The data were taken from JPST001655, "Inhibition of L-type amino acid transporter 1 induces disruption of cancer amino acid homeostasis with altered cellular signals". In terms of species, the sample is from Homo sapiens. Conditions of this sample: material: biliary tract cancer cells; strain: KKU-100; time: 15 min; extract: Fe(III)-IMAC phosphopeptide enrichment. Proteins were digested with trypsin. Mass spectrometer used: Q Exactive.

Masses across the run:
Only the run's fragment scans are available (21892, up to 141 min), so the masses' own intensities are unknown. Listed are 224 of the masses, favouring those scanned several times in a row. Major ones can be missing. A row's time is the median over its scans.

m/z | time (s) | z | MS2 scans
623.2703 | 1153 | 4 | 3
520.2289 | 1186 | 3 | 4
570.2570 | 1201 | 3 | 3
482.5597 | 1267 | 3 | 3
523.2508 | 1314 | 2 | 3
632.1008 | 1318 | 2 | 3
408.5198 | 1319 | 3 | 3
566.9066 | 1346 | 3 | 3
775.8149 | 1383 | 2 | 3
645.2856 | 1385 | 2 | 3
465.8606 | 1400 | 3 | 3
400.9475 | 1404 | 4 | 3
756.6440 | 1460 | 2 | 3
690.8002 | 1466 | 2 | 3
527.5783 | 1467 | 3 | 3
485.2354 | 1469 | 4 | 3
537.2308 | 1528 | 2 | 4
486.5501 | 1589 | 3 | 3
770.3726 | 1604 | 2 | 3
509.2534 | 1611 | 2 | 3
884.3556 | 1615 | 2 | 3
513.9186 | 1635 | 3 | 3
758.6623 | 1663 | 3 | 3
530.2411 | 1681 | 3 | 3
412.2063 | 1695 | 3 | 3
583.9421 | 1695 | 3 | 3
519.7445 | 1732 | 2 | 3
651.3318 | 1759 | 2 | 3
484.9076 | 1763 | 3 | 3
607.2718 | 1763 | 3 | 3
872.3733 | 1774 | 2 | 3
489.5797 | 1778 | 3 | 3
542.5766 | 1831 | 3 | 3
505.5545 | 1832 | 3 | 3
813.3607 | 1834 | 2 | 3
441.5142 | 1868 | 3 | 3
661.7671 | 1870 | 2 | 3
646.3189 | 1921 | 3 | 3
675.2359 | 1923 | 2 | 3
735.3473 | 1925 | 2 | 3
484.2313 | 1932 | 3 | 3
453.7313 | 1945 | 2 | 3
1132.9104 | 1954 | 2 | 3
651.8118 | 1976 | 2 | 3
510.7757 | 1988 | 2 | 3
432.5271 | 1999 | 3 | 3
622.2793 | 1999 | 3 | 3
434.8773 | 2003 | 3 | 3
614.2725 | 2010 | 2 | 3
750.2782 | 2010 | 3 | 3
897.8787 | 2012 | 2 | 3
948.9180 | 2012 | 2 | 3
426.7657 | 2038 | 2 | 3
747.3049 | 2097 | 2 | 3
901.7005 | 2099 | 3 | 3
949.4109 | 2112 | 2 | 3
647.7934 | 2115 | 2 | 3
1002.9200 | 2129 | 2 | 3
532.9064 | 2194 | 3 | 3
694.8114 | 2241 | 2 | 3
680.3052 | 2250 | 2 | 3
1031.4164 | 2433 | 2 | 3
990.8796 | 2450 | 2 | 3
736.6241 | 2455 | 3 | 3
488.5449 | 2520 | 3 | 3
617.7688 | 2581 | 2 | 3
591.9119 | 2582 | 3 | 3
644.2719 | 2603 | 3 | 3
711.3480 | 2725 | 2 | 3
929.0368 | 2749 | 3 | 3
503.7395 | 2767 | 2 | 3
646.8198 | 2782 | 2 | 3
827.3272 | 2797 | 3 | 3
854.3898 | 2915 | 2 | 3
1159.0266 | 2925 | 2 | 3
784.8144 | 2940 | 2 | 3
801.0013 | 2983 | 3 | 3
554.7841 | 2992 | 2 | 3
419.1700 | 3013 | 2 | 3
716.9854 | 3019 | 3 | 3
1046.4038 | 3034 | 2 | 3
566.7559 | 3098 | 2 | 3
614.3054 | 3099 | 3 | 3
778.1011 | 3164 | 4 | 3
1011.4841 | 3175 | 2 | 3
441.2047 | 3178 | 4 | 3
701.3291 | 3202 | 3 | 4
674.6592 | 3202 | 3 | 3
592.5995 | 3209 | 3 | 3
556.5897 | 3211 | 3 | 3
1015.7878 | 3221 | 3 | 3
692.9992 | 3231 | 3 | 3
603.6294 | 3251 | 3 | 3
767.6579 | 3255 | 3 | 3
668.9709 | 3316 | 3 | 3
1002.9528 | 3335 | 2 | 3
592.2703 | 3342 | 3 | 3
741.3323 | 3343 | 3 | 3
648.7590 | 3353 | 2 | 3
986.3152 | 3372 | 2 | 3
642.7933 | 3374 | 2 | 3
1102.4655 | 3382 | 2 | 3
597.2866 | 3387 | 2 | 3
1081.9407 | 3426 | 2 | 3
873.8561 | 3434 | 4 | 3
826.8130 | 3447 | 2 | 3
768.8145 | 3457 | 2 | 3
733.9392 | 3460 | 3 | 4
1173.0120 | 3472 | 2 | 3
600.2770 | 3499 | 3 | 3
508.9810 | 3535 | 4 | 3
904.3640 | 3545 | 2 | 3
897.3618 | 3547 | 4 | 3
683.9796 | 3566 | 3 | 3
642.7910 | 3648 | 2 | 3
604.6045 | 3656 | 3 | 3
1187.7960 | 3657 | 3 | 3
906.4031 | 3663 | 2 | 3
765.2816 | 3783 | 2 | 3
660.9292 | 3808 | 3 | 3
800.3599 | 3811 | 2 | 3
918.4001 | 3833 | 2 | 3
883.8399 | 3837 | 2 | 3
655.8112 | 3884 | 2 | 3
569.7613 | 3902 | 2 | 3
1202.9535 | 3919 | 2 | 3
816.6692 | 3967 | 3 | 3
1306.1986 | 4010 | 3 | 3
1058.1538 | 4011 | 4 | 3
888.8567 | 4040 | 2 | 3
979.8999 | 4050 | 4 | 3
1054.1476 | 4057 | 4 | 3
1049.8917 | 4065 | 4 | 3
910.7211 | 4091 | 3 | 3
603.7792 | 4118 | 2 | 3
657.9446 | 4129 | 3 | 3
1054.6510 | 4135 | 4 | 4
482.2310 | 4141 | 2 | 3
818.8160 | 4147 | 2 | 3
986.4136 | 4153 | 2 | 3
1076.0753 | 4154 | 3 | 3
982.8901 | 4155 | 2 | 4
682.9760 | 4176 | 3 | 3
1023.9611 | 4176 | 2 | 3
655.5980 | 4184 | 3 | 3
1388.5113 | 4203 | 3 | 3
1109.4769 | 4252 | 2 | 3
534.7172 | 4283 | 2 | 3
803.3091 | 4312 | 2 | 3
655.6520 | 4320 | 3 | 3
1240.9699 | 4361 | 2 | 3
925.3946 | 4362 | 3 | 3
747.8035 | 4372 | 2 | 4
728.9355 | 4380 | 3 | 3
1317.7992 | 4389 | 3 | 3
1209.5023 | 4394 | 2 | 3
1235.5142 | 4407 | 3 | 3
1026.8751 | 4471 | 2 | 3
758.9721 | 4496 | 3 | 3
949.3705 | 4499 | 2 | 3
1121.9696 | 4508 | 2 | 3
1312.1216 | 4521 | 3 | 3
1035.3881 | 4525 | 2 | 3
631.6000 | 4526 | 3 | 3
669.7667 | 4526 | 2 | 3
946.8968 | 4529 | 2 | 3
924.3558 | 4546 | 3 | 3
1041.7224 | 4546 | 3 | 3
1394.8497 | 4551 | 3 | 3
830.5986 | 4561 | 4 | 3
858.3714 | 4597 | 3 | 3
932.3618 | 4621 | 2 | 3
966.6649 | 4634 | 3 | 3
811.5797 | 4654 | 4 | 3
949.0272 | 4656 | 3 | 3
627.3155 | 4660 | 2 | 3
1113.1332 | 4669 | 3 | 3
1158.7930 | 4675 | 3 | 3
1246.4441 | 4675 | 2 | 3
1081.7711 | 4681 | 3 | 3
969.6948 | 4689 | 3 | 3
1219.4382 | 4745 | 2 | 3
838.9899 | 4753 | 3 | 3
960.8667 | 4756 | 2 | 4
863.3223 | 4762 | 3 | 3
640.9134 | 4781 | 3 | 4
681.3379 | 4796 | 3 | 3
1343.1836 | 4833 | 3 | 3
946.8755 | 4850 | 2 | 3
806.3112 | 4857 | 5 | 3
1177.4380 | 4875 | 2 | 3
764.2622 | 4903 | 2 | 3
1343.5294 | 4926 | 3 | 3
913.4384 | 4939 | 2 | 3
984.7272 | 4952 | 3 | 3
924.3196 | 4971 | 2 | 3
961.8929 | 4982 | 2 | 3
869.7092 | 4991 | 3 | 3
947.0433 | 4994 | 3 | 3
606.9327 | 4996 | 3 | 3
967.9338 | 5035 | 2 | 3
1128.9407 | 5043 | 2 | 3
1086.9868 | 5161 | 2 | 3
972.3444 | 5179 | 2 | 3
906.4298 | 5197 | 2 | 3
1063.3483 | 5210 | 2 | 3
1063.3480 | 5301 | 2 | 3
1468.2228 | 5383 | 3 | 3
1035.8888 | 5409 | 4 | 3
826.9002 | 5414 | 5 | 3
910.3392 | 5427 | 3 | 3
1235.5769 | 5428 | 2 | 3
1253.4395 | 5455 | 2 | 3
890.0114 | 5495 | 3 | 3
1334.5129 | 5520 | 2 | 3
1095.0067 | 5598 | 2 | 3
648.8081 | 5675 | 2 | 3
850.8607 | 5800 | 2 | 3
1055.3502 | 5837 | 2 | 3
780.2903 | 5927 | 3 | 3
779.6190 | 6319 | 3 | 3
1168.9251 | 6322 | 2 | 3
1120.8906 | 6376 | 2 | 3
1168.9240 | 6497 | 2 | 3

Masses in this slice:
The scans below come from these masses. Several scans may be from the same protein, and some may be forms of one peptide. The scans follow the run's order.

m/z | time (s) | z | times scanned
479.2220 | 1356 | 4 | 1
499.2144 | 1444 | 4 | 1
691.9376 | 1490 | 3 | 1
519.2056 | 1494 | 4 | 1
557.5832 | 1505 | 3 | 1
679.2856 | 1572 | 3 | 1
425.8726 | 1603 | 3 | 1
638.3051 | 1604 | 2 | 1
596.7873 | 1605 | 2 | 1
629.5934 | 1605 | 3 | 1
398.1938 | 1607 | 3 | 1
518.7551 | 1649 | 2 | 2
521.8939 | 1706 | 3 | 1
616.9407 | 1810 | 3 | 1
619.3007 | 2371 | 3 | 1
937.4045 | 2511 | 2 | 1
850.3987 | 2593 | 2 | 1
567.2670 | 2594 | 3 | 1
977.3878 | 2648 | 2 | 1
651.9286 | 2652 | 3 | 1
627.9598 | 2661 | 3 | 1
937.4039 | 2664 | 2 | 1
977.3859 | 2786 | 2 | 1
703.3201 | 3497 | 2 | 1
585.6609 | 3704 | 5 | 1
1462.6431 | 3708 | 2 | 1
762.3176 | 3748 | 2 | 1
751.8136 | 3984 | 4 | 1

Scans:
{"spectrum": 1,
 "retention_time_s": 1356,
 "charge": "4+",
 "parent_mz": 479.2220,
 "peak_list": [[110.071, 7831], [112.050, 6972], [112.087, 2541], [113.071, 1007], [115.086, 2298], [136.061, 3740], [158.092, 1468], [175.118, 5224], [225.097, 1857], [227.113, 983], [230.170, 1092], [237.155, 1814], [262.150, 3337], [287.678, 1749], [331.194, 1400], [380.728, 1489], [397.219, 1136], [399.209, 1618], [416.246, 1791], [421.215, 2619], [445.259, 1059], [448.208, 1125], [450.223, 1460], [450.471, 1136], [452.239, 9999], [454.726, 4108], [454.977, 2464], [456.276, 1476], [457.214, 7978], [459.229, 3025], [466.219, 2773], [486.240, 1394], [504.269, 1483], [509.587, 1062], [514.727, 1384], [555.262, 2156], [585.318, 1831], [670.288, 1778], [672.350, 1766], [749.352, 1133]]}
Possible sequences:
  [+229.1629]-SRESVDSRDS[+79.9663]SHSR (confidence 0.80)
  [+229.1629]-SRESVDSRDSS[+79.9663]HSR (confidence 0.10)
  [+229.1629]-SRESVDS[+79.9663]RDSSHSR (confidence 0.05)
Annotated peaks for the first candidate: imm H = 110.071 | imm R-NH3 = 112.087 | y(1)-NH3 = 158.092 | y(1) = 175.118 | int. SH = 225.097 | tag ion = 230.170 | b(2)^2+ = 237.155 | y(2) = 262.150 | y(3) = 399.209 | b(9)^3+ = 421.215 | b(6)^2+ = 452.239 | precursor-H3PO4^4+ = 454.726 | precursor-H3PO4^4+ iso1 = 454.977 | b(2)-NH3 = 456.276 | y(8)-H3PO4^2+ = 457.214 | y(4) = 486.240 | y(9)-H3PO4^2+ = 514.727 | y(5)-H3PO4 = 555.262 | b(3)-NH3 = 585.318 | y(6)-H3PO4 = 670.288 | b(4)-NH3 = 672.350

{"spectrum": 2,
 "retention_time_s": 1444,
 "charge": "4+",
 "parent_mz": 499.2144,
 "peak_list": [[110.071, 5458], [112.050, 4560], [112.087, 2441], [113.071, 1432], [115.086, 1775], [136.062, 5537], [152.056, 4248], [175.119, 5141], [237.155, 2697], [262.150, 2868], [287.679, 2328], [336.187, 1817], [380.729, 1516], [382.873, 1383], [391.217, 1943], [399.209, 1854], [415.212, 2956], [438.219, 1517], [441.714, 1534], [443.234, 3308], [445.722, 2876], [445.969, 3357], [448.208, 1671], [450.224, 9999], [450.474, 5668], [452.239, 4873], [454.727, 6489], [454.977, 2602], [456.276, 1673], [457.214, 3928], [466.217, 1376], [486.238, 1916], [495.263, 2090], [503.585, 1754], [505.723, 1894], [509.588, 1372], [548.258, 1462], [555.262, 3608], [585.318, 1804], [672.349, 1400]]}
Possible sequences:
  [+229.1629]-SRES[+79.9663]VDSRDS[+79.9663]SHSR (confidence 0.60)
  [+229.1629]-SRES[+79.9663]VDSRDSS[+79.9663]HSR (confidence 0.20)
  [+229.1629]-SRES[+79.9663]VDS[+79.9663]RDSSHSR (confidence 0.15)
Annotated peaks for the first candidate: imm H = 110.071 | imm R-NH3 = 112.087 | y(1) = 175.119 | b(2)^2+ = 237.155 | y(2) = 262.150 | b(4)-H3PO4^2+ = 336.187 | y(3) = 399.209 | b(6)-H3PO4^2+ = 443.234 | b(2)-NH3 = 456.276 | y(8)-H3PO4^2+ = 457.214 | y(4) = 486.238 | y(5)-H3PO4 = 555.262 | b(3)-NH3 = 585.318

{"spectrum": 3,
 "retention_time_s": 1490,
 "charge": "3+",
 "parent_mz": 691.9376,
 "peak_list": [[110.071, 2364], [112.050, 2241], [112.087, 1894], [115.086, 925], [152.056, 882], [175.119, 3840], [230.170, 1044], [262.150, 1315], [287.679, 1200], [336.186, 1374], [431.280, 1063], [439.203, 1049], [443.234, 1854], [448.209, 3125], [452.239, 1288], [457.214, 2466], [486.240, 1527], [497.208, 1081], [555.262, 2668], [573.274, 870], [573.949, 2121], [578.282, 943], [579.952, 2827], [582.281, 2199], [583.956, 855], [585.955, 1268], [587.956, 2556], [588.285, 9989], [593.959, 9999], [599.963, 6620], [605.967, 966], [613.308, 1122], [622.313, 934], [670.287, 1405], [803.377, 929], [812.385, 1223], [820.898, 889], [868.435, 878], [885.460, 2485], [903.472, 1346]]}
Possible sequences:
  [+229.1629]-S[+79.9663]RESVDS[+79.9663]RDS[+79.9663]SHSR (confidence 0.40)
  [+229.1629]-SRES[+79.9663]VDS[+79.9663]RDS[+79.9663]SHSR (confidence 0.25)
Annotated peaks for the first candidate: imm H = 110.071 | imm R-NH3 = 112.087 | y(1) = 175.119 | tag ion = 230.170 | y(2) = 262.150 | b(4)-H3PO4^2+ = 336.186 | b(6)-H3PO4^2+ = 443.234 | y(4) = 486.240 | y(8)-H3PO4^2+ = 497.208 | y(5)-H3PO4 = 555.262 | y(6)-H3PO4 = 670.287 | b(6)-H3PO4 = 885.460

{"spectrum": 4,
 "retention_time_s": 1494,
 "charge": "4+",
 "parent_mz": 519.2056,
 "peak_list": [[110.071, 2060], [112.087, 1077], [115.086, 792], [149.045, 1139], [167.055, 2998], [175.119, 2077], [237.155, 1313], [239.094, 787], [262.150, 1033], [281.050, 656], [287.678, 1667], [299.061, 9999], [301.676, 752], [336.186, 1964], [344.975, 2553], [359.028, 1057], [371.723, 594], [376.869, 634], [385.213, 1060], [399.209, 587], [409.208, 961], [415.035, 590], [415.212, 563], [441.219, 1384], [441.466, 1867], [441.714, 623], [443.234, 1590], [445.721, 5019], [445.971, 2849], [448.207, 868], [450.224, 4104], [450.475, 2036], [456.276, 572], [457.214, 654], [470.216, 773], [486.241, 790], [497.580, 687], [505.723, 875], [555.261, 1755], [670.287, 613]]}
Possible sequences:
  [+229.1629]-SRES[+79.9663]VDS[+79.9663]RDS[+79.9663]SHSR (confidence 0.45)
  [+229.1629]-SRES[+79.9663]VDS[+79.9663]RDSS[+79.9663]HSR (confidence 0.05)
Annotated peaks for the first candidate: imm H = 110.071 | imm R-NH3 = 112.087 | y(1) = 175.119 | b(2)^2+ = 237.155 | y(2) = 262.150 | b(3)^2+ = 301.676 | b(4)-H3PO4^2+ = 336.186 | y(3) = 399.209 | b(6)-H3PO4^2+ = 443.234 | b(2)-NH3 = 456.276 | y(4) = 486.241 | y(5)-H3PO4 = 555.261 | y(6)-H3PO4 = 670.287

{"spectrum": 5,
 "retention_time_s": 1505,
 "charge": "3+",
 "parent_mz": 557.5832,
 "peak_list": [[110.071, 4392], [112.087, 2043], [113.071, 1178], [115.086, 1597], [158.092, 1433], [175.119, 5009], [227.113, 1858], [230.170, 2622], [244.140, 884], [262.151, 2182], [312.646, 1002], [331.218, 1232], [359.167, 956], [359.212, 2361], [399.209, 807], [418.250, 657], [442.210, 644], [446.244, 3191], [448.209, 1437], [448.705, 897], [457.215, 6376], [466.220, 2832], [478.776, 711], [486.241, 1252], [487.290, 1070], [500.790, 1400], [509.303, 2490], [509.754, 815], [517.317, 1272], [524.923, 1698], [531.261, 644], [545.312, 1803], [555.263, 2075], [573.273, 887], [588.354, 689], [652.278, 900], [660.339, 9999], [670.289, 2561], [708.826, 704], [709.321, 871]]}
Possible sequences:
  [+229.1629]-ESVDSRDS[+79.9663]SHSR (confidence 0.85)
  [+229.1629]-ESVDSRDSS[+79.9663]HSR (confidence 0.05)
  [+229.1629]-ESVDS[+79.9663]RDSSHSR (confidence 0.05)
Annotated peaks for the first candidate: imm H = 110.071 | imm R-NH3 = 112.087 | y(1)-NH3 = 158.092 | y(1) = 175.119 | tag ion = 230.170 | y(2)-H2O = 244.140 | y(2) = 262.151 | a(1) = 331.218 | int. DSR = 359.167 | b(1) = 359.212 | y(3) = 399.209 | a(2) = 418.250 | b(2) = 446.244 | y(8)-H3PO4^2+ = 457.215 | y(4) = 486.241 | b(7)^2+ = 509.754 | a(3) = 517.317 | precursor-H3PO4^3+ = 524.923 | b(3) = 545.312 | y(5)-H3PO4 = 555.263 | b(4) = 660.339 | y(6)-H3PO4 = 670.289

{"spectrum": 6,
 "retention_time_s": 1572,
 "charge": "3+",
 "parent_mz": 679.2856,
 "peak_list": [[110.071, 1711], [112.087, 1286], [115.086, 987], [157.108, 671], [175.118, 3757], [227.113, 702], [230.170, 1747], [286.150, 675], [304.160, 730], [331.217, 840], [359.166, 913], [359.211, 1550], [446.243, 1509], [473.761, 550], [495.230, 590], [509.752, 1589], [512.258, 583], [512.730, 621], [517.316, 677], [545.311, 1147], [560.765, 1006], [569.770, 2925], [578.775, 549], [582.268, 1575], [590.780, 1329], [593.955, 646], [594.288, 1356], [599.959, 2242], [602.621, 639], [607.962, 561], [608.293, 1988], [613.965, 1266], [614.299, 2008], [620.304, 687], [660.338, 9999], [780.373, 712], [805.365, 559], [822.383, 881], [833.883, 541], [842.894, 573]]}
Possible sequences:
  [+229.1629]-ESVDSRDS[+79.9663]SHS[+79.9663]RER (confidence 0.30)
  [+229.1629]-ESVDSRDS[+79.9663]S[+79.9663]HSRER (confidence 0.25)
  [+229.1629]-ESVDSRDSS[+79.9663]HS[+79.9663]RER (confidence 0.20)
  [+229.1629]-ESVDS[+79.9663]RDS[+79.9663]SHSRER (confidence 0.05)
Annotated peaks for the first candidate: imm H = 110.071 | imm R-NH3 = 112.087 | y(1)-H2O = 157.108 | y(1) = 175.118 | tag ion = 230.170 | y(2)-H2O = 286.150 | y(2) = 304.160 | a(1) = 331.217 | int. DSR = 359.166 | b(1) = 359.211 | b(2) = 446.243 | b(7)^2+ = 509.752 | a(3) = 517.316 | b(3) = 545.311 | b(4) = 660.338

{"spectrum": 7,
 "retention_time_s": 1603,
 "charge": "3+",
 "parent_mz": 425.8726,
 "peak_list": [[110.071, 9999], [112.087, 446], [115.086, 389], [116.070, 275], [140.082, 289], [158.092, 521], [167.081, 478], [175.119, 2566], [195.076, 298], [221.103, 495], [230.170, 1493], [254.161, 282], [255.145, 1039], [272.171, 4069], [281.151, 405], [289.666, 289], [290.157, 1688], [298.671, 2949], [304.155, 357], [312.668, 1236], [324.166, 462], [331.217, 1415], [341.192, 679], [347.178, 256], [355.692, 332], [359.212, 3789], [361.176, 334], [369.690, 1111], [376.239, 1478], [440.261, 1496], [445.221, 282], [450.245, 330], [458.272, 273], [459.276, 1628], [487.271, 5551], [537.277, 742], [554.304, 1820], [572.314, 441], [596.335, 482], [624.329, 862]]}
Possible sequences:
  [+229.1629]-EQHNVS[+79.9663]PR (confidence 0.99)
Annotated peaks: imm H = 110.071 | imm R-NH3 = 112.087 | y(1)-NH3 = 158.092 | y(1) = 175.119 | tag ion = 230.170 | y(2)-H2O = 254.161 | y(2)-NH3 = 255.145 | y(2) = 272.171 | b(3)-NH3^2+ = 304.155 | b(3)^2+ = 312.668 | a(1) = 331.217 | y(3)-H3PO4 = 341.192 | b(1) = 359.212 | b(4)-NH3^2+ = 361.176 | b(4)^2+ = 369.690 | y(4)-H3PO4 = 440.261 | a(2) = 459.276 | b(2) = 487.271 | y(5)-H3PO4 = 554.304 | a(3) = 596.335 | b(3) = 624.329

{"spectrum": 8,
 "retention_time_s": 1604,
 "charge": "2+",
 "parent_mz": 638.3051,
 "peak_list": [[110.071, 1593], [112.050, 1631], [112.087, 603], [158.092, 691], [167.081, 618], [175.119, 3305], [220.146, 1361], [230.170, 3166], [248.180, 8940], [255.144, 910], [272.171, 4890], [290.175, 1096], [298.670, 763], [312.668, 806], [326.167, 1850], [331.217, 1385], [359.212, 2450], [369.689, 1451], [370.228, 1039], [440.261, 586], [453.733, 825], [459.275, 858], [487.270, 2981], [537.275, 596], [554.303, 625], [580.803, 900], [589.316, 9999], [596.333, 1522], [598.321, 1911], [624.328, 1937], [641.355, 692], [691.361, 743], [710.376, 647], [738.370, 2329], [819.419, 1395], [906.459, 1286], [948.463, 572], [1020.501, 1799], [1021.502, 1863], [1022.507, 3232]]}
Same neutral mass as scan 7, at another charge and at about the same time. Recurring here: scan 7's b(1), b(2), b(3), b(4)^2+, y(1) and y(2).
Possible sequences:
  [+229.1629]-EQHNVS[+79.9663]PR (confidence 0.99)
Annotated peaks: imm H = 110.071 | imm R-NH3 = 112.087 | y(1)-NH3 = 158.092 | y(1) = 175.119 | tag ion = 230.170 | y(2)-NH3 = 255.144 | y(2) = 272.171 | a(1) = 331.217 | b(1) = 359.212 | b(4)^2+ = 369.689 | y(4)-H3PO4 = 440.261 | b(6)-H3PO4^2+ = 453.733 | a(2) = 459.275 | b(2) = 487.270 | y(5)-H3PO4 = 554.303 | precursor-H3PO4^2+ = 589.316 | a(3) = 596.333 | b(3) = 624.328 | y(6)-H3PO4 = 691.361 | a(4) = 710.376 | b(4) = 738.370 | b(6)-H3PO4 = 906.459

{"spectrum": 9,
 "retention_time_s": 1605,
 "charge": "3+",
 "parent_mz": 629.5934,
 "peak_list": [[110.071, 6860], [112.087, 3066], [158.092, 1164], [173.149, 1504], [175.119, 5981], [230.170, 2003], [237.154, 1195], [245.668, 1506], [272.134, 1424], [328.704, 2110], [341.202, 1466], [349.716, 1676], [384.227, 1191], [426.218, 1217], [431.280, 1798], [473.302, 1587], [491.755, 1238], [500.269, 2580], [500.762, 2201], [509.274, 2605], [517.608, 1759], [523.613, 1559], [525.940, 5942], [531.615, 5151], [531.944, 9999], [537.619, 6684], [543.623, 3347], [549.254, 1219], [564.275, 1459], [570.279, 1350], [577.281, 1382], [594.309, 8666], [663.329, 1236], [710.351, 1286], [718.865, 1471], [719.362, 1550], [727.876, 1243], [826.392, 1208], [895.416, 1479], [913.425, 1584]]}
Possible sequences:
  [+229.1629]-SRS[+79.9663]RS[+79.9663]YS[+79.9663]PAHNR (confidence 0.60)
Annotated peaks: imm H = 110.071 | imm R-NH3 = 112.087 | y(1)-NH3 = 158.092 | y(1) = 175.119 | tag ion = 230.170 | b(2)^2+ = 237.154 | y(2)-NH3 = 272.134 | b(4)-H3PO4^2+ = 349.716 | y(3) = 426.218 | b(2) = 473.302 | y(5)-NH3 = 577.281 | y(5) = 594.309 | y(6)-H3PO4 = 663.329 | y(7)-H3PO4 = 826.392

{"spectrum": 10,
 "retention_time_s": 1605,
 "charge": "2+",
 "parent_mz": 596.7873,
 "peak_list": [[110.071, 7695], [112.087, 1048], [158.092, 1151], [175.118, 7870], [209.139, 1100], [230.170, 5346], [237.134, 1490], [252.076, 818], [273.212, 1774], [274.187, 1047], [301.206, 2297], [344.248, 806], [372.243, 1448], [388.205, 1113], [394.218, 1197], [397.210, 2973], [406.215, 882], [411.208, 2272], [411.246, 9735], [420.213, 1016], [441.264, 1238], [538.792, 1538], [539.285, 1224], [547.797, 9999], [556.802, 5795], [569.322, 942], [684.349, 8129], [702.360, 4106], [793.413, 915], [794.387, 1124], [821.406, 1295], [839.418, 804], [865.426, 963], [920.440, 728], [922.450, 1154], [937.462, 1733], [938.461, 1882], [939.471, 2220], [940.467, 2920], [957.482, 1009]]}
Possible sequences:
  [+229.1629]-AAS[+79.9663]QDHVR (confidence 0.99)
Annotated peaks: imm H = 110.071 | imm R-NH3 = 112.087 | y(1)-NH3 = 158.092 | y(1) = 175.118 | int. HV-CO = 209.139 | tag ion = 230.170 | int. HV = 237.134 | a(1) = 273.212 | y(2) = 274.187 | b(1) = 301.206 | a(2) = 344.248 | b(2) = 372.243 | y(3)-NH3 = 394.218 | b(6)-H3PO4^2+ = 411.208 | y(3) = 411.246 | b(3)-H3PO4 = 441.264 | precursor-H3PO4^2+ = 547.797 | b(4)-H3PO4 = 569.322 | b(5)-H3PO4 = 684.349 | y(7)-H3PO4 = 794.387 | b(6)-H3PO4 = 821.406

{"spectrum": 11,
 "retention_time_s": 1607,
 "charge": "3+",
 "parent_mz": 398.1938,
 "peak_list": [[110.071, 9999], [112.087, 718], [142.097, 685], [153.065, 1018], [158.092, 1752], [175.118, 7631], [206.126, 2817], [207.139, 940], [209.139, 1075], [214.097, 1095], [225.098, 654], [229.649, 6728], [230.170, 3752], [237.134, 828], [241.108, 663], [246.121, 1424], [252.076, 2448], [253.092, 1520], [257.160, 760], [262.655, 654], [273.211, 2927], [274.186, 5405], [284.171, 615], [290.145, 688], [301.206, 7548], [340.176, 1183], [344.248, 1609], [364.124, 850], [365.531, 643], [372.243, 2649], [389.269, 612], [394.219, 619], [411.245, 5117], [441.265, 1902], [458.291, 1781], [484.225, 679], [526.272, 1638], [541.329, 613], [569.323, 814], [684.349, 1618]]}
Same neutral mass as scan 10, in a different charge state and at about the same time. The peaks in common include that scan's b(1), b(2), y(1), y(2) and y(3).
Possible sequences:
  [+229.1629]-AAS[+79.9663]QDHVR (confidence 0.99)
Annotated peaks: imm H = 110.071 | imm R-NH3 = 112.087 | y(1)-NH3 = 158.092 | y(1) = 175.118 | y(3)^2+ = 206.126 | int. HV-CO = 209.139 | int. DH-CO = 225.098 | tag ion = 230.170 | int. HV = 237.134 | int. DH = 253.092 | y(2)-NH3 = 257.160 | a(1) = 273.211 | y(2) = 274.186 | b(1) = 301.206 | a(2) = 344.248 | precursor-H3PO4^3+ = 365.531 | b(2) = 372.243 | y(3)-NH3 = 394.219 | y(3) = 411.245 | b(3)-H3PO4 = 441.265 | y(4) = 526.272 | b(4)-H3PO4 = 569.323 | b(5)-H3PO4 = 684.349

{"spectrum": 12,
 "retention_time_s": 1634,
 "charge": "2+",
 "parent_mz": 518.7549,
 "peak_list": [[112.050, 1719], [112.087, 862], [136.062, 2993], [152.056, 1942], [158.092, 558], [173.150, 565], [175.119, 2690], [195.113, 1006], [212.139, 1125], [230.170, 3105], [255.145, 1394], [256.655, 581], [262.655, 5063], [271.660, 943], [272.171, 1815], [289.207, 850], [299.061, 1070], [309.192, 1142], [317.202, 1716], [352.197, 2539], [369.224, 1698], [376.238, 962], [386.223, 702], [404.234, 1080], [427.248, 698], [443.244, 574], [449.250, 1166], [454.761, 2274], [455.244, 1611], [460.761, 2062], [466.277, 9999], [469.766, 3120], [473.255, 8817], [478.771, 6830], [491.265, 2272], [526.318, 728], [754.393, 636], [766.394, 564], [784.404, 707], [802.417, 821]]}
Possible sequences:
  [+229.1629]-SSS[+79.9663]PPPR (confidence 0.98)
Annotated peaks: imm R-NH3 = 112.087 | y(1)-NH3 = 158.092 | y(1) = 175.119 | int. PP = 195.113 | tag ion = 230.170 | y(2)-NH3 = 255.145 | y(2) = 272.171 | a(1) = 289.207 | b(1) = 317.202 | y(3)-NH3 = 352.197 | y(3) = 369.224 | a(2) = 376.238 | b(2)-H2O = 386.223 | b(2) = 404.234 | y(4)-NH3 = 449.250 | y(4) = 466.277 | precursor-H3PO4^2+ = 469.766 | b(3)-H3PO4 = 473.255

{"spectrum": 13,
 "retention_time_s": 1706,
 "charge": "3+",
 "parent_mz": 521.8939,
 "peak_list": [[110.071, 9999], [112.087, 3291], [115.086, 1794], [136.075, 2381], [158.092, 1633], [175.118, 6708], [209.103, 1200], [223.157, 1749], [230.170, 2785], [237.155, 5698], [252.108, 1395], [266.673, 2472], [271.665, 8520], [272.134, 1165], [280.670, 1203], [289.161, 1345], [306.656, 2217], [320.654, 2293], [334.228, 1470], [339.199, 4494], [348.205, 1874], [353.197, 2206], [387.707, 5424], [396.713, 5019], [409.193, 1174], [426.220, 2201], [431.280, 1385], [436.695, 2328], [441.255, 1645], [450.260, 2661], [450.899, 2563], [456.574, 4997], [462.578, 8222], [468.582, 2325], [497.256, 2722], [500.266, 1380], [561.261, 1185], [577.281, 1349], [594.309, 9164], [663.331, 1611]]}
Possible sequences:
  [+229.1629]-SRS[+79.9663]YS[+79.9663]PAHNR (confidence 0.90)
  [+229.1629]-S[+79.9663]RSYS[+79.9663]PAHNR (confidence 0.05)
Annotated peaks for the first candidate: imm H = 110.071 | imm R-NH3 = 112.087 | imm Y = 136.075 | y(1)-NH3 = 158.092 | y(1) = 175.118 | int. AH = 209.103 | tag ion = 230.170 | b(2)^2+ = 237.155 | int. HN = 252.108 | b(3)-H3PO4^2+ = 271.665 | y(2)-NH3 = 272.134 | y(2) = 289.161 | b(3)^2+ = 320.654 | b(4)-H3PO4^2+ = 353.197 | y(3)-NH3 = 409.193 | y(3) = 426.220 | b(5)-H3PO4^2+ = 436.695 | y(4) = 497.256 | y(5)-NH3 = 577.281 | y(5) = 594.309 | y(6)-H3PO4 = 663.331

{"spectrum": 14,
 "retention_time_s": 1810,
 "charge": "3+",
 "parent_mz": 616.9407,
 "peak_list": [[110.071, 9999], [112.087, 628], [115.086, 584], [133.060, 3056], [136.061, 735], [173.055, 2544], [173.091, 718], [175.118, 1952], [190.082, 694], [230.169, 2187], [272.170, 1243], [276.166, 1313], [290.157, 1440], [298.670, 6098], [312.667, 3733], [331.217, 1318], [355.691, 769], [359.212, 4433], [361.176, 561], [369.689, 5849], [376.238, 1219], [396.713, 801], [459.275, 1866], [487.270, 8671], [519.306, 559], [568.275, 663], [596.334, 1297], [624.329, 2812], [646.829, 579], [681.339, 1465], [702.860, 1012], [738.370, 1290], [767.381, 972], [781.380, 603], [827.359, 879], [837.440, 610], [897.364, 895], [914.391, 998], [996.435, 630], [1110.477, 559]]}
Compared with scan 7, the neutral mass is about 573.20 Da heavier. The peaks in common include that scan's b(1), b(2), b(3), b(3)^2+ and b(4)^2+.
Possible sequences:
  [+229.1629]-EQHNVSPRDS[+79.9663]AEGN (confidence 0.98)
Annotated peaks: imm H = 110.071 | imm R-NH3 = 112.087 | y(1) = 133.060 | y(2)-NH3 = 173.055 | y(2) = 190.082 | tag ion = 230.169 | b(3)^2+ = 312.667 | a(1) = 331.217 | b(1) = 359.212 | b(4)-NH3^2+ = 361.176 | b(4)^2+ = 369.689 | a(2) = 459.275 | b(2) = 487.270 | a(3) = 596.334 | b(3) = 624.329 | b(9)^2+ = 646.829 | b(10)-H3PO4^2+ = 681.339 | b(4) = 738.370 | b(12)-H3PO4^2+ = 781.380 | y(8)-H3PO4 = 827.359 | b(5) = 837.440 | y(9)-H3PO4 = 914.391

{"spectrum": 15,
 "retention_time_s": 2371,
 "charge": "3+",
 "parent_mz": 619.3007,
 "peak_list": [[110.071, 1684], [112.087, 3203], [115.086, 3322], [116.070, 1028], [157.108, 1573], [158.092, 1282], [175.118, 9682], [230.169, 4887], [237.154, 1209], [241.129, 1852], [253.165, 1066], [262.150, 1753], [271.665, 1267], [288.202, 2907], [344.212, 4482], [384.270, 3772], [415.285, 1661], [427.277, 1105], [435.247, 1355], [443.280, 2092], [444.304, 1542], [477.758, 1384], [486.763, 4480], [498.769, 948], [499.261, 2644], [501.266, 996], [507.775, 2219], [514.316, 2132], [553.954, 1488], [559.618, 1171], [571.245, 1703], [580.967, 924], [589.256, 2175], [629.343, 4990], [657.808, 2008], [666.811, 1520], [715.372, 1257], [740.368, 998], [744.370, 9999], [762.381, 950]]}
Possible sequences:
  [+229.1629]-NVADDTRS[+79.9663]EDLRR (confidence 0.75)
  [+229.1629]-NVADDT[+79.9663]RSEDLRR (confidence 0.20)
Annotated peaks for the first candidate: imm R-NH3 = 112.087 | y(1)-H2O = 157.108 | y(1)-NH3 = 158.092 | y(1) = 175.118 | tag ion = 230.169 | b(1) = 344.212 | a(2) = 415.285 | y(3)-NH3 = 427.277 | b(2) = 443.280 | y(3) = 444.304 | b(7)^2+ = 501.266 | y(8)-H3PO4^2+ = 507.775 | b(3) = 514.316 | b(4) = 629.343 | b(10)-H3PO4^2+ = 657.808 | b(5) = 744.370

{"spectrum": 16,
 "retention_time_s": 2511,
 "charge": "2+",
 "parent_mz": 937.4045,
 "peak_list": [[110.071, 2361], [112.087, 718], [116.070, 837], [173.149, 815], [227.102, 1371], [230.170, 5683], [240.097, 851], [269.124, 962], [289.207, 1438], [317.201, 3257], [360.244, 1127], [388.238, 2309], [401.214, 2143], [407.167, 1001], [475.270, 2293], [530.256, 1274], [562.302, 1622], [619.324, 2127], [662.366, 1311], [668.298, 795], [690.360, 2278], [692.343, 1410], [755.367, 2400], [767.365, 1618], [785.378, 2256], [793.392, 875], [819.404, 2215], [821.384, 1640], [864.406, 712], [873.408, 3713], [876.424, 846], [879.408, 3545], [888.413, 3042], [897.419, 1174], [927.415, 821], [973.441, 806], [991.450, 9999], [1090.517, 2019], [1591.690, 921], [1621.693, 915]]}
Possible sequences:
  [+229.1629]-SASSGAEGDVSS[+79.9663]EREP (confidence 0.75)
  [+229.1629]-SASSGAEGDVS[+79.9663]SEREP (confidence 0.25)
Annotated peaks for the first candidate: imm R-NH3 = 112.087 | y(1) = 116.070 | y(2)-H2O = 227.102 | tag ion = 230.170 | a(1) = 289.207 | b(1) = 317.201 | a(2) = 360.244 | b(2) = 388.238 | y(3) = 401.214 | b(3) = 475.270 | y(4) = 530.256 | b(4) = 562.302 | b(5) = 619.324 | a(6) = 662.366 | b(6) = 690.360 | y(7)-H3PO4 = 785.378 | b(7) = 819.404 | b(8) = 876.424 | precursor-H3PO4^2+ = 888.413 | b(9)-H2O = 973.441 | b(9) = 991.450 | b(10) = 1090.517

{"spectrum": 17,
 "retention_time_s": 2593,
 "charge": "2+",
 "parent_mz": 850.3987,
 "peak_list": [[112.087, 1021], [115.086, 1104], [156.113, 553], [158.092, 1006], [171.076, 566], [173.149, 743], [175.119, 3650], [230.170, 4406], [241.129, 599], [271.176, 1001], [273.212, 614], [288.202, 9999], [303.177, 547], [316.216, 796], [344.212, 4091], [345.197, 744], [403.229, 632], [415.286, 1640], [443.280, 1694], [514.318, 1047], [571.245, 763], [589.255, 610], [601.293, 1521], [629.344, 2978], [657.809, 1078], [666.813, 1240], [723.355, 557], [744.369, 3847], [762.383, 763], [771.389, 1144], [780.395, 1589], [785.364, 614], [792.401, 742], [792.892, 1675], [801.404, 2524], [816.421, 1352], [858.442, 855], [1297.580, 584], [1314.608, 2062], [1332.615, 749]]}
Possible sequences:
  [+229.1629]-NVADDTRS[+79.9663]EDLR (confidence 0.85)
  [+229.1629]-NVADDT[+79.9663]RSEDLR (confidence 0.10)
Annotated peaks for the first candidate: imm R-NH3 = 112.087 | y(1)-NH3 = 158.092 | y(1) = 175.119 | tag ion = 230.170 | y(2)-NH3 = 271.176 | y(2) = 288.202 | a(1) = 316.216 | b(1) = 344.212 | y(3) = 403.229 | a(2) = 415.286 | b(2) = 443.280 | b(3) = 514.318 | y(5)-H3PO4 = 601.293 | b(4) = 629.344 | b(10)-H3PO4^2+ = 657.809 | b(5) = 744.369 | precursor-H3PO4^2+ = 801.404 | y(7)-H3PO4 = 858.442 | b(10)-H3PO4 = 1314.608

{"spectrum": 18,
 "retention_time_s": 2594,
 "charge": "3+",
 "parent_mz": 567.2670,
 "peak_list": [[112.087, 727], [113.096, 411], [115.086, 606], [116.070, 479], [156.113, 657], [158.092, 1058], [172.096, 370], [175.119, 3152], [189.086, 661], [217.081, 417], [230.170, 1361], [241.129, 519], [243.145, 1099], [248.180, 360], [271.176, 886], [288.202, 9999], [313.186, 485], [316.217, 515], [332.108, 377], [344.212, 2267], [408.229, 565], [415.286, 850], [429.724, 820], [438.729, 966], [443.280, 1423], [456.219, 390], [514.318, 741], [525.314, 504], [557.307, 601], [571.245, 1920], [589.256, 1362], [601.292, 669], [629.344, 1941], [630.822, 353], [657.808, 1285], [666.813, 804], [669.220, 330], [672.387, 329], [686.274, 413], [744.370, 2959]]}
The same neutral mass as scan 17, at another charge and at about the same time. Shared peaks include that scan's b(1), b(2), b(3), b(4), b(5), y(1) and y(2).
Possible sequences:
  [+229.1629]-NVADDTRS[+79.9663]EDLR (confidence 0.90)
  [+229.1629]-NVADDT[+79.9663]RSEDLR (confidence 0.05)
Annotated peaks for the first candidate: imm R-NH3 = 112.087 | y(1)-NH3 = 158.092 | y(1) = 175.119 | int. DT-CO = 189.086 | int. DT = 217.081 | tag ion = 230.170 | y(2)-NH3 = 271.176 | y(2) = 288.202 | a(1) = 316.217 | int. DDT = 332.108 | b(1) = 344.212 | a(2) = 415.286 | y(7)-H3PO4^2+ = 429.724 | b(2) = 443.280 | b(3) = 514.318 | y(5)-H3PO4 = 601.292 | b(4) = 629.344 | b(10)-H3PO4^2+ = 657.808 | b(5) = 744.370

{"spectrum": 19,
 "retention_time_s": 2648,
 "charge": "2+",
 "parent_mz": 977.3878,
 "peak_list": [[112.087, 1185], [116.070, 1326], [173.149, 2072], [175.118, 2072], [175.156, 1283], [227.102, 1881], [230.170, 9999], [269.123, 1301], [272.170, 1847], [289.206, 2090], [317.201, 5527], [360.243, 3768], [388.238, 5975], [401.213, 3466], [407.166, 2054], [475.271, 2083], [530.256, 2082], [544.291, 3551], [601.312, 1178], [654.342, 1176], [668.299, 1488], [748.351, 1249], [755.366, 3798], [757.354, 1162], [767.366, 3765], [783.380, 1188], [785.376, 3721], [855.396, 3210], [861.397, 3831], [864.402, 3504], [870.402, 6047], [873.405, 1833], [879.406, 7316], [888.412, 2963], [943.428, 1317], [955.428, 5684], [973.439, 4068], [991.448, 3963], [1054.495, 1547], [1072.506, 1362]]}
Possible sequences:
  [+229.1629]-SASS[+79.9663]GAEGDVSS[+79.9663]EREP (confidence 0.75)
  [+229.1629]-SASS[+79.9663]GAEGDVS[+79.9663]SEREP (confidence 0.20)
Annotated peaks for the first candidate: imm R-NH3 = 112.087 | y(1) = 116.070 | y(2)-H2O = 227.102 | tag ion = 230.170 | a(1) = 289.206 | b(1) = 317.201 | a(2) = 360.243 | b(2) = 388.238 | y(3) = 401.213 | b(3) = 475.271 | y(4) = 530.256 | b(4)-H3PO4 = 544.291 | b(5)-H3PO4 = 601.312 | y(7)-H3PO4 = 785.376 | b(9)-H3PO4 = 973.439 | b(10)-H3PO4 = 1072.506

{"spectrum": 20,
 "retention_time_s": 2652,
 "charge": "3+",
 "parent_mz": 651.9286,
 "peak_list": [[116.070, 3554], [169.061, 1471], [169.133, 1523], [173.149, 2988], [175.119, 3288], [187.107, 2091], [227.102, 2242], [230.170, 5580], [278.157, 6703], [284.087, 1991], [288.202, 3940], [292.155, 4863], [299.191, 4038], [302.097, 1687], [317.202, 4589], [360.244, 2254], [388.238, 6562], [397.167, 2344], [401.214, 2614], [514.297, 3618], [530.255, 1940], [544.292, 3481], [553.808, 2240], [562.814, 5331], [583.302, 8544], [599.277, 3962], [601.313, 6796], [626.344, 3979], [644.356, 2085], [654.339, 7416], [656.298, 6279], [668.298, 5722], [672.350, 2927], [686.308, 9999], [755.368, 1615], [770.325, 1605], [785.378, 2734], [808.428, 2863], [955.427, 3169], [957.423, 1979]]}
Possible sequences:
  [+229.1629]-SASS[+79.9663]GAEGDVSS[+79.9663]EREP (confidence 0.50)
  [+229.1629]-SAS[+79.9663]SGAEGDVSS[+79.9663]EREP (confidence 0.40)
Annotated peaks for the first candidate: y(1) = 116.070 | y(2)-H2O = 227.102 | tag ion = 230.170 | int. EGD-H2O = 284.087 | int. EGD = 302.097 | b(1) = 317.202 | a(2) = 360.244 | b(2) = 388.238 | y(3) = 401.214 | y(4) = 530.255 | b(4)-H3PO4 = 544.292 | y(5)-H3PO4 = 599.277 | b(5)-H3PO4 = 601.313 | b(6)-H3PO4 = 672.350 | y(6)-H3PO4 = 686.308 | b(6) = 770.325 | y(7)-H3PO4 = 785.378 | y(9)-H3PO4 = 957.423

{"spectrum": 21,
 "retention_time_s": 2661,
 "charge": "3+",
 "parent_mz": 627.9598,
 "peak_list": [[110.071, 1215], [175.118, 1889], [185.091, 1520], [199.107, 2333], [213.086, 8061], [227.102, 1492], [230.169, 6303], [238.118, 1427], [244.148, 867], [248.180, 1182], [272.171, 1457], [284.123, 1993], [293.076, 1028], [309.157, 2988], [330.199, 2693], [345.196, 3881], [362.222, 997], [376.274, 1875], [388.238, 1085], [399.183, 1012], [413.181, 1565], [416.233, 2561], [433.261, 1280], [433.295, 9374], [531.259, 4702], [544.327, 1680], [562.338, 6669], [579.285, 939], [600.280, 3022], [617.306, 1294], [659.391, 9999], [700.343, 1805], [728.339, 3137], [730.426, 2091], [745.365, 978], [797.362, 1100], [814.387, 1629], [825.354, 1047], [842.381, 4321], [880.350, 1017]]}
Possible sequences:
  [+229.1629]-DADS[+79.9663]QNPDAPEGK[+229.1629] (confidence 0.99)
Annotated peaks: int. PD-CO = 185.091 | int. PE-CO = 199.107 | int. PD = 213.086 | int. PE = 227.102 | tag ion = 230.169 | int. PDA = 284.123 | y(4)^2+ = 330.199 | b(1) = 345.196 | y(1) = 376.274 | a(2) = 388.238 | b(2) = 416.233 | y(2) = 433.295 | b(3) = 531.259 | y(3)-H2O = 544.327 | y(3) = 562.338 | b(4)-H3PO4 = 600.280 | y(4) = 659.391 | b(5)-H3PO4 = 728.339 | y(5) = 730.426 | b(6)-H3PO4 = 842.381

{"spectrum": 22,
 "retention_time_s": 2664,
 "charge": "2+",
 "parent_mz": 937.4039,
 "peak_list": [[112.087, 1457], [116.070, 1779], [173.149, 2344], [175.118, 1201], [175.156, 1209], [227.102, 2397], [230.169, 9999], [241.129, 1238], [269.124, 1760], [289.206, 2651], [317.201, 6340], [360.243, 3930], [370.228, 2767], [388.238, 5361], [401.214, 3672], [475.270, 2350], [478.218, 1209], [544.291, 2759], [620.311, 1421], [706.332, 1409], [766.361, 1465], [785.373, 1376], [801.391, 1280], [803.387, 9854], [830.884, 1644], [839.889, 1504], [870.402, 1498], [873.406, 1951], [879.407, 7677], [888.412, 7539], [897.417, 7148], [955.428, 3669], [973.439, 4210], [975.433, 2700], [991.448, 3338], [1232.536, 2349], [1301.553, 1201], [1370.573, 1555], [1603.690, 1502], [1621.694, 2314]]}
Possible sequences:
  [+229.1629]-SASS[+79.9663]GAEGDVSSEREP (confidence 0.99)
Annotated peaks: imm R-NH3 = 112.087 | y(1) = 116.070 | y(2)-H2O = 227.102 | tag ion = 230.169 | a(1) = 289.206 | b(1) = 317.201 | a(2) = 360.243 | b(2)-H2O = 370.228 | b(2) = 388.238 | y(3) = 401.214 | b(3) = 475.270 | b(4)-H3PO4 = 544.291 | b(14)-H3PO4^2+ = 766.361 | y(7)-H2O = 785.373 | b(7)-H3PO4 = 801.391 | y(7) = 803.387 | b(15)-H3PO4^2+ = 830.884 | precursor-H3PO4^2+ = 888.412 | b(9)-H3PO4 = 973.439 | y(9) = 975.433 | y(12) = 1232.536 | y(13)-H3PO4 = 1301.553

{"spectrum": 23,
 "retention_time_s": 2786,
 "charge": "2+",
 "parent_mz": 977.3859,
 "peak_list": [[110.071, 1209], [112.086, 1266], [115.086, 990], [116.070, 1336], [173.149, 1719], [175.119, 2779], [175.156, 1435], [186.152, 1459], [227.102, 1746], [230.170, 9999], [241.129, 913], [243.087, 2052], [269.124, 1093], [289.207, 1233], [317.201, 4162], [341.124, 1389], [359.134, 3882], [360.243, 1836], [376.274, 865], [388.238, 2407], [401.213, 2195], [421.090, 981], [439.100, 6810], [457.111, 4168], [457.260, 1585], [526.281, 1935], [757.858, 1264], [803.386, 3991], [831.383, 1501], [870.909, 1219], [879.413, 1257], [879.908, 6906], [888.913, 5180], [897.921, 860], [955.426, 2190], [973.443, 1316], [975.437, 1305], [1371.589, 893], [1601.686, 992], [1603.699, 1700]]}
Compared with scan 22, the neutral mass is about 79.96 Da heavier. The peaks in common include scan 22's b(1), b(2), y(1), y(3), y(7) and y(9).
Possible sequences:
  [+229.1629]-SAS[+79.9663]S[+79.9663]GAEGDVSSEREP (confidence 0.85)
Annotated peaks: imm R-NH3 = 112.086 | y(1) = 116.070 | y(2)-H2O = 227.102 | tag ion = 230.170 | a(1) = 289.207 | b(1) = 317.201 | a(2) = 360.243 | b(2) = 388.238 | y(3) = 401.213 | b(3)-H3PO4 = 457.260 | y(7) = 803.386 | y(9) = 975.437

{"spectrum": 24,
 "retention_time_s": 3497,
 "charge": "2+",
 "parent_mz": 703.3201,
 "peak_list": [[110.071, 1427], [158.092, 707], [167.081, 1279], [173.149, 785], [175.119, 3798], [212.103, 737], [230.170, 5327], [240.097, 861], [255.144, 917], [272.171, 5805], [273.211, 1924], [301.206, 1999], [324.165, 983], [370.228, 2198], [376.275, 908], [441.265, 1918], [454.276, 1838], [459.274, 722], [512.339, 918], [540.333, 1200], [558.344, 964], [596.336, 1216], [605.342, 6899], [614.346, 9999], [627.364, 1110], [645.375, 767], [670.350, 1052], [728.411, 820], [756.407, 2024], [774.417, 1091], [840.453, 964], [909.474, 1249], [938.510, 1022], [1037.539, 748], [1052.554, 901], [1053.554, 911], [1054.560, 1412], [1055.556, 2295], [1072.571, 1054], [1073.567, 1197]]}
Possible sequences:
  [+229.1629]-AS[+79.9663]AVSELS[+79.9663]PR (confidence 0.99)
Annotated peaks: y(1)-NH3 = 158.092 | y(1) = 175.119 | tag ion = 230.170 | y(2)-NH3 = 255.144 | y(2) = 272.171 | a(1) = 273.211 | b(1) = 301.206 | b(2)-H3PO4 = 370.228 | b(3)-H3PO4 = 441.265 | y(4)-H3PO4 = 454.276 | b(4)-H3PO4 = 540.333 | b(5)-H3PO4 = 627.364 | y(6)-H3PO4 = 670.350 | b(6)-H3PO4 = 756.407 | y(8)-H3PO4 = 840.453

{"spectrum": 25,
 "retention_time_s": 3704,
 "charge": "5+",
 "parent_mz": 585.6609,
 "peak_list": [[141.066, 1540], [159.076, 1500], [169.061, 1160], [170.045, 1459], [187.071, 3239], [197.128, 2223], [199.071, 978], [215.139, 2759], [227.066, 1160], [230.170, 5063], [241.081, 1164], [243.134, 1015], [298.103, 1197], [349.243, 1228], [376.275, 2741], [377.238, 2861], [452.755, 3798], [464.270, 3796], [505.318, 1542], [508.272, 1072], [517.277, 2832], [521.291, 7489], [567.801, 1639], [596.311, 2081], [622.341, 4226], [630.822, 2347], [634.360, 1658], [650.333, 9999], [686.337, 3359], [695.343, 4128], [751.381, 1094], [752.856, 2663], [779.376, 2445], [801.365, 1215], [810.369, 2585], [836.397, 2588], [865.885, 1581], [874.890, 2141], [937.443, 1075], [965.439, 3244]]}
Possible sequences:
  [+229.1629]-FSGEEGEIEDDES[+79.9663]GTENREEK[+229.1629] (confidence 0.98)
Annotated peaks: int. GT-H2O = 141.066 | int. GT = 159.076 | int. GE-H2O = 169.061 | int. GE = 187.071 | int. EI-CO = 215.139 | tag ion = 230.170 | int. EI = 243.134 | a(1) = 349.243 | y(1) = 376.275 | b(1) = 377.238 | y(5)^2+ = 452.755 | b(2) = 464.270 | y(2) = 505.318 | y(6)-H2O^2+ = 508.272 | y(6)^2+ = 517.277 | b(3) = 521.291 | y(7)^2+ = 567.801 | y(8)^2+ = 596.311 | a(4) = 622.341 | y(9)-H3PO4^2+ = 630.822 | y(3) = 634.360 | b(4) = 650.333 | y(10)-H3PO4^2+ = 695.343 | a(5) = 751.381 | y(11)-H3PO4^2+ = 752.856 | b(5) = 779.376 | y(12)-H3PO4^2+ = 810.369 | b(6) = 836.397 | y(13)-H3PO4^2+ = 874.890 | a(7) = 937.443 | b(7) = 965.439

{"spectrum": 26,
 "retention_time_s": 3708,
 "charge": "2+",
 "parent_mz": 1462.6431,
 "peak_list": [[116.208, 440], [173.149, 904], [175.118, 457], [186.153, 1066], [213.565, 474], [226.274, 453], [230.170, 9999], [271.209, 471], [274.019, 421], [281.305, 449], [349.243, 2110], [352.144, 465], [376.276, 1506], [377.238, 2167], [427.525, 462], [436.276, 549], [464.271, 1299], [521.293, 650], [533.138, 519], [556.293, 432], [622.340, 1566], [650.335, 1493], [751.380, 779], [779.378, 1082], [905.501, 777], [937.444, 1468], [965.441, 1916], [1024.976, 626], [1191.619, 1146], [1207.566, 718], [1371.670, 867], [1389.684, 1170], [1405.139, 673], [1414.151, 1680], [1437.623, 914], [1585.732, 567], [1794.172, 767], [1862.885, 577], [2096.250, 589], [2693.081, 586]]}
Same neutral mass as scan 25, at another charge and at about the same time. The peaks in common include that scan's b(1), b(2), b(3), b(4), b(5), b(7) and y(1).
Possible sequences:
  [+229.1629]-FSGEEGEIEDDES[+79.9663]GTENREEK[+229.1629] (confidence 0.95)
Annotated peaks: tag ion = 230.170 | a(1) = 349.243 | y(1) = 376.276 | b(1) = 377.238 | a(2) = 436.276 | b(2) = 464.271 | b(3) = 521.293 | a(4) = 622.340 | b(4) = 650.335 | a(5) = 751.380 | b(5) = 779.378 | a(7) = 937.444 | b(7) = 965.441 | y(8) = 1191.619 | b(9) = 1207.566 | y(10)-H3PO4 = 1389.684 | b(11) = 1437.623

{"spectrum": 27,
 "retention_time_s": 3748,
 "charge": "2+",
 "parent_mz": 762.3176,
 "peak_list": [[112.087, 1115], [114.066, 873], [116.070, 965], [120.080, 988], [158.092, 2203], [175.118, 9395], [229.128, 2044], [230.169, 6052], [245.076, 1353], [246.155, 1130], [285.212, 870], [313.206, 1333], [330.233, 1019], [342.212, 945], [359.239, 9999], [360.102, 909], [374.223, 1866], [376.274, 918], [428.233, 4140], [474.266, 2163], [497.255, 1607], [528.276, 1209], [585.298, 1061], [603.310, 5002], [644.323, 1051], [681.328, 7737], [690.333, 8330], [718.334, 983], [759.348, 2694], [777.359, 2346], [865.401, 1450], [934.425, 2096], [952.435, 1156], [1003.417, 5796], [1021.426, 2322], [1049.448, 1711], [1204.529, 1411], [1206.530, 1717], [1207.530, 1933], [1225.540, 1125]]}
Possible sequences:
  [+229.1629]-M[+15.9949]DS[+79.9663]FDEDLAR (confidence 0.99)
Annotated peaks: imm R-NH3 = 112.087 | imm F = 120.080 | y(1)-NH3 = 158.092 | y(1) = 175.118 | y(2)-NH3 = 229.128 | tag ion = 230.169 | y(2) = 246.155 | y(3)-NH3 = 342.212 | y(3) = 359.239 | int. DED = 360.102 | b(2)-CH4SO = 428.233 | y(4) = 474.266 | y(5)-H2O = 585.298 | y(5) = 603.310 | y(6) = 718.334 | y(7) = 865.401 | y(8)-H3PO4 = 934.425 | y(9)-H3PO4 = 1049.448

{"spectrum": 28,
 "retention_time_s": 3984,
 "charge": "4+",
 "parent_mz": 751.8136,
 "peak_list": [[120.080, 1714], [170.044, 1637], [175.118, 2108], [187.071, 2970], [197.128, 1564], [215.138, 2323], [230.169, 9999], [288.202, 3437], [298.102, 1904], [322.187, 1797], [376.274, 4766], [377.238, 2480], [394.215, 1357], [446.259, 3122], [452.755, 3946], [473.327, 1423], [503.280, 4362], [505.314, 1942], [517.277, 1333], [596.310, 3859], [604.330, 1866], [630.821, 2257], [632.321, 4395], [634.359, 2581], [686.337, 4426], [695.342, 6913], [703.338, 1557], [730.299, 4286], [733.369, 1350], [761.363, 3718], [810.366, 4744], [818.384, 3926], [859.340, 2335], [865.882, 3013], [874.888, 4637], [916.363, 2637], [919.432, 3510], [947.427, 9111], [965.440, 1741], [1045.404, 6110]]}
Compared with scan 26, this peptide measures about 79.95 Da heavier. The peaks in common include that scan's b(1) and y(1). Shifted by that mass: that scan's b(4) to 730.299, b(5) to 859.340, b(7) to 1045.404.
Possible sequences:
  [+229.1629]-FS[+79.9663]GEEGEIEDDES[+79.9663]GTENREEK[+229.1629] (confidence 0.95)
Annotated peaks: imm F = 120.080 | int. GE = 187.071 | tag ion = 230.169 | y(1) = 376.274 | b(1) = 377.238 | b(2)-H3PO4 = 446.259 | y(5)^2+ = 452.755 | b(3)-H3PO4 = 503.280 | y(2) = 505.314 | y(6)^2+ = 517.277 | y(8)^2+ = 596.310 | y(9)-H3PO4^2+ = 630.821 | b(4)-H3PO4 = 632.321 | y(3) = 634.359 | y(10)-H3PO4^2+ = 695.342 | b(4) = 730.299 | b(5)-H3PO4 = 761.363 | y(12)-H3PO4^2+ = 810.366 | b(6)-H3PO4 = 818.384 | b(5) = 859.340 | y(13)-H3PO4^2+ = 874.888 | b(6) = 916.363 | b(7)-H3PO4 = 947.427 | b(7) = 1045.404

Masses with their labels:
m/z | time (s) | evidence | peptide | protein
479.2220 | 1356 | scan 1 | [+229.1629]-SRESVDSRDS[+79.9663]SHSR (site uncertain) | THRAP3
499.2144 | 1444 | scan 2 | [+229.1629]-SRES[+79.9663]VDSRDS[+79.9663]SHSR (site uncertain) | THRAP3
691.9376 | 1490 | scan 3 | [+229.1629]-S[+79.9663]RESVDS[+79.9663]RDS[+79.9663]SHSR (only a guess) | THRAP3, if the peptide is right
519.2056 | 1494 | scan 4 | [+229.1629]-SRES[+79.9663]VDS[+79.9663]RDS[+79.9663]SHSR (only a guess) | THRAP3, if the peptide is right
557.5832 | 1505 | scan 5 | [+229.1629]-ESVDSRDS[+79.9663]SHSR (site uncertain) | THRAP3
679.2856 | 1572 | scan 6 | [+229.1629]-ESVDSRDS[+79.9663]SHS[+79.9663]RER (site uncertain) | THRAP3
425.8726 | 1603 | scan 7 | [+229.1629]-EQHNVS[+79.9663]PR | SLC26A2
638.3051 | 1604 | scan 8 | [+229.1629]-EQHNVS[+79.9663]PR | SLC26A2
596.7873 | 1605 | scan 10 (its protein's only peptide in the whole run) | [+229.1629]-AAS[+79.9663]QDHVR | NOSIP (rests on one peptide)
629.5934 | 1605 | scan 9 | [+229.1629]-SRS[+79.9663]RS[+79.9663]YS[+79.9663]PAHNR (uncertain) | THRAP3, if the peptide is right
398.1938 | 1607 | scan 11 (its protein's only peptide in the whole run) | [+229.1629]-AAS[+79.9663]QDHVR | NOSIP (rests on one peptide)
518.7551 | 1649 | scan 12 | [+229.1629]-SSS[+79.9663]PPPR | THRAP3
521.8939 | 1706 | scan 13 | [+229.1629]-SRS[+79.9663]YS[+79.9663]PAHNR (site uncertain) | THRAP3
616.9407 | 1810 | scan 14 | [+229.1629]-EQHNVSPRDS[+79.9663]AEGN | SLC26A2
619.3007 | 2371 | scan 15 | [+229.1629]-NVADDTRS[+79.9663]EDLRR (site uncertain) | SRSF10
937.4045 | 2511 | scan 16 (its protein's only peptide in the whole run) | [+229.1629]-SASSGAEGDVSS[+79.9663]EREP (site uncertain) | DTD1 (rests on one peptide)
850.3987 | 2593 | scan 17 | [+229.1629]-NVADDTRS[+79.9663]EDLR (site uncertain) | SRSF10
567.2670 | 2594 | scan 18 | [+229.1629]-NVADDTRS[+79.9663]EDLR (site uncertain) | SRSF10
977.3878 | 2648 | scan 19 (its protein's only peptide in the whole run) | [+229.1629]-SASS[+79.9663]GAEGDVSS[+79.9663]EREP (site uncertain) | DTD1 (rests on one peptide)
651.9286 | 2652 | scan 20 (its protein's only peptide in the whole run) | [+229.1629]-SASS[+79.9663]GAEGDVSS[+79.9663]EREP (site uncertain) | DTD1 (rests on one peptide)
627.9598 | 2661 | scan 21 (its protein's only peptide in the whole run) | [+229.1629]-DADS[+79.9663]QNPDAPEGK[+229.1629] | COPA (rests on one peptide)
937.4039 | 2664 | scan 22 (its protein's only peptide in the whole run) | [+229.1629]-SASS[+79.9663]GAEGDVSSEREP | DTD1 (rests on one peptide)
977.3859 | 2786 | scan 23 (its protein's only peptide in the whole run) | [+229.1629]-SAS[+79.9663]S[+79.9663]GAEGDVSSEREP | DTD1 (rests on one peptide)
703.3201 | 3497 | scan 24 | [+229.1629]-AS[+79.9663]AVSELS[+79.9663]PR | THRAP3
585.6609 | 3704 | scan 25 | [+229.1629]-FSGEEGEIEDDES[+79.9663]GTENREEK[+229.1629] | THRAP3
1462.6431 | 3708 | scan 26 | [+229.1629]-FSGEEGEIEDDES[+79.9663]GTENREEK[+229.1629] | THRAP3
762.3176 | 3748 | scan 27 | [+229.1629]-M[+15.9949]DS[+79.9663]FDEDLAR | THRAP3
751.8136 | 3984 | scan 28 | [+229.1629]-FS[+79.9663]GEEGEIEDDES[+79.9663]GTENREEK[+229.1629] | THRAP3

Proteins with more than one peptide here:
- Scans 1, 2, 5, 6, 12, 13, 24, 25, 26, 27 and 28: 8 peptides of Thyroid hormone receptor-associated protein 3 (THRAP3, Q9Y2W1). These scans cover residues 51-60, 236-245, 533-539, 573-582, 737-752 and 927-947 of its 955 residues. Scans 3, 4 and 9 may belong here too.
- Scans 7, 8 and 14: 2 peptides of Sulfate transporter (SLC26A2, P50443). These scans cover residues 7-20 of its 739 residues.
- Scans 15, 17 and 18: 2 peptides of Serine/arginine-rich splicing factor 10 (SRSF10, O75494). These scans cover residues 16-28 of its 262 residues.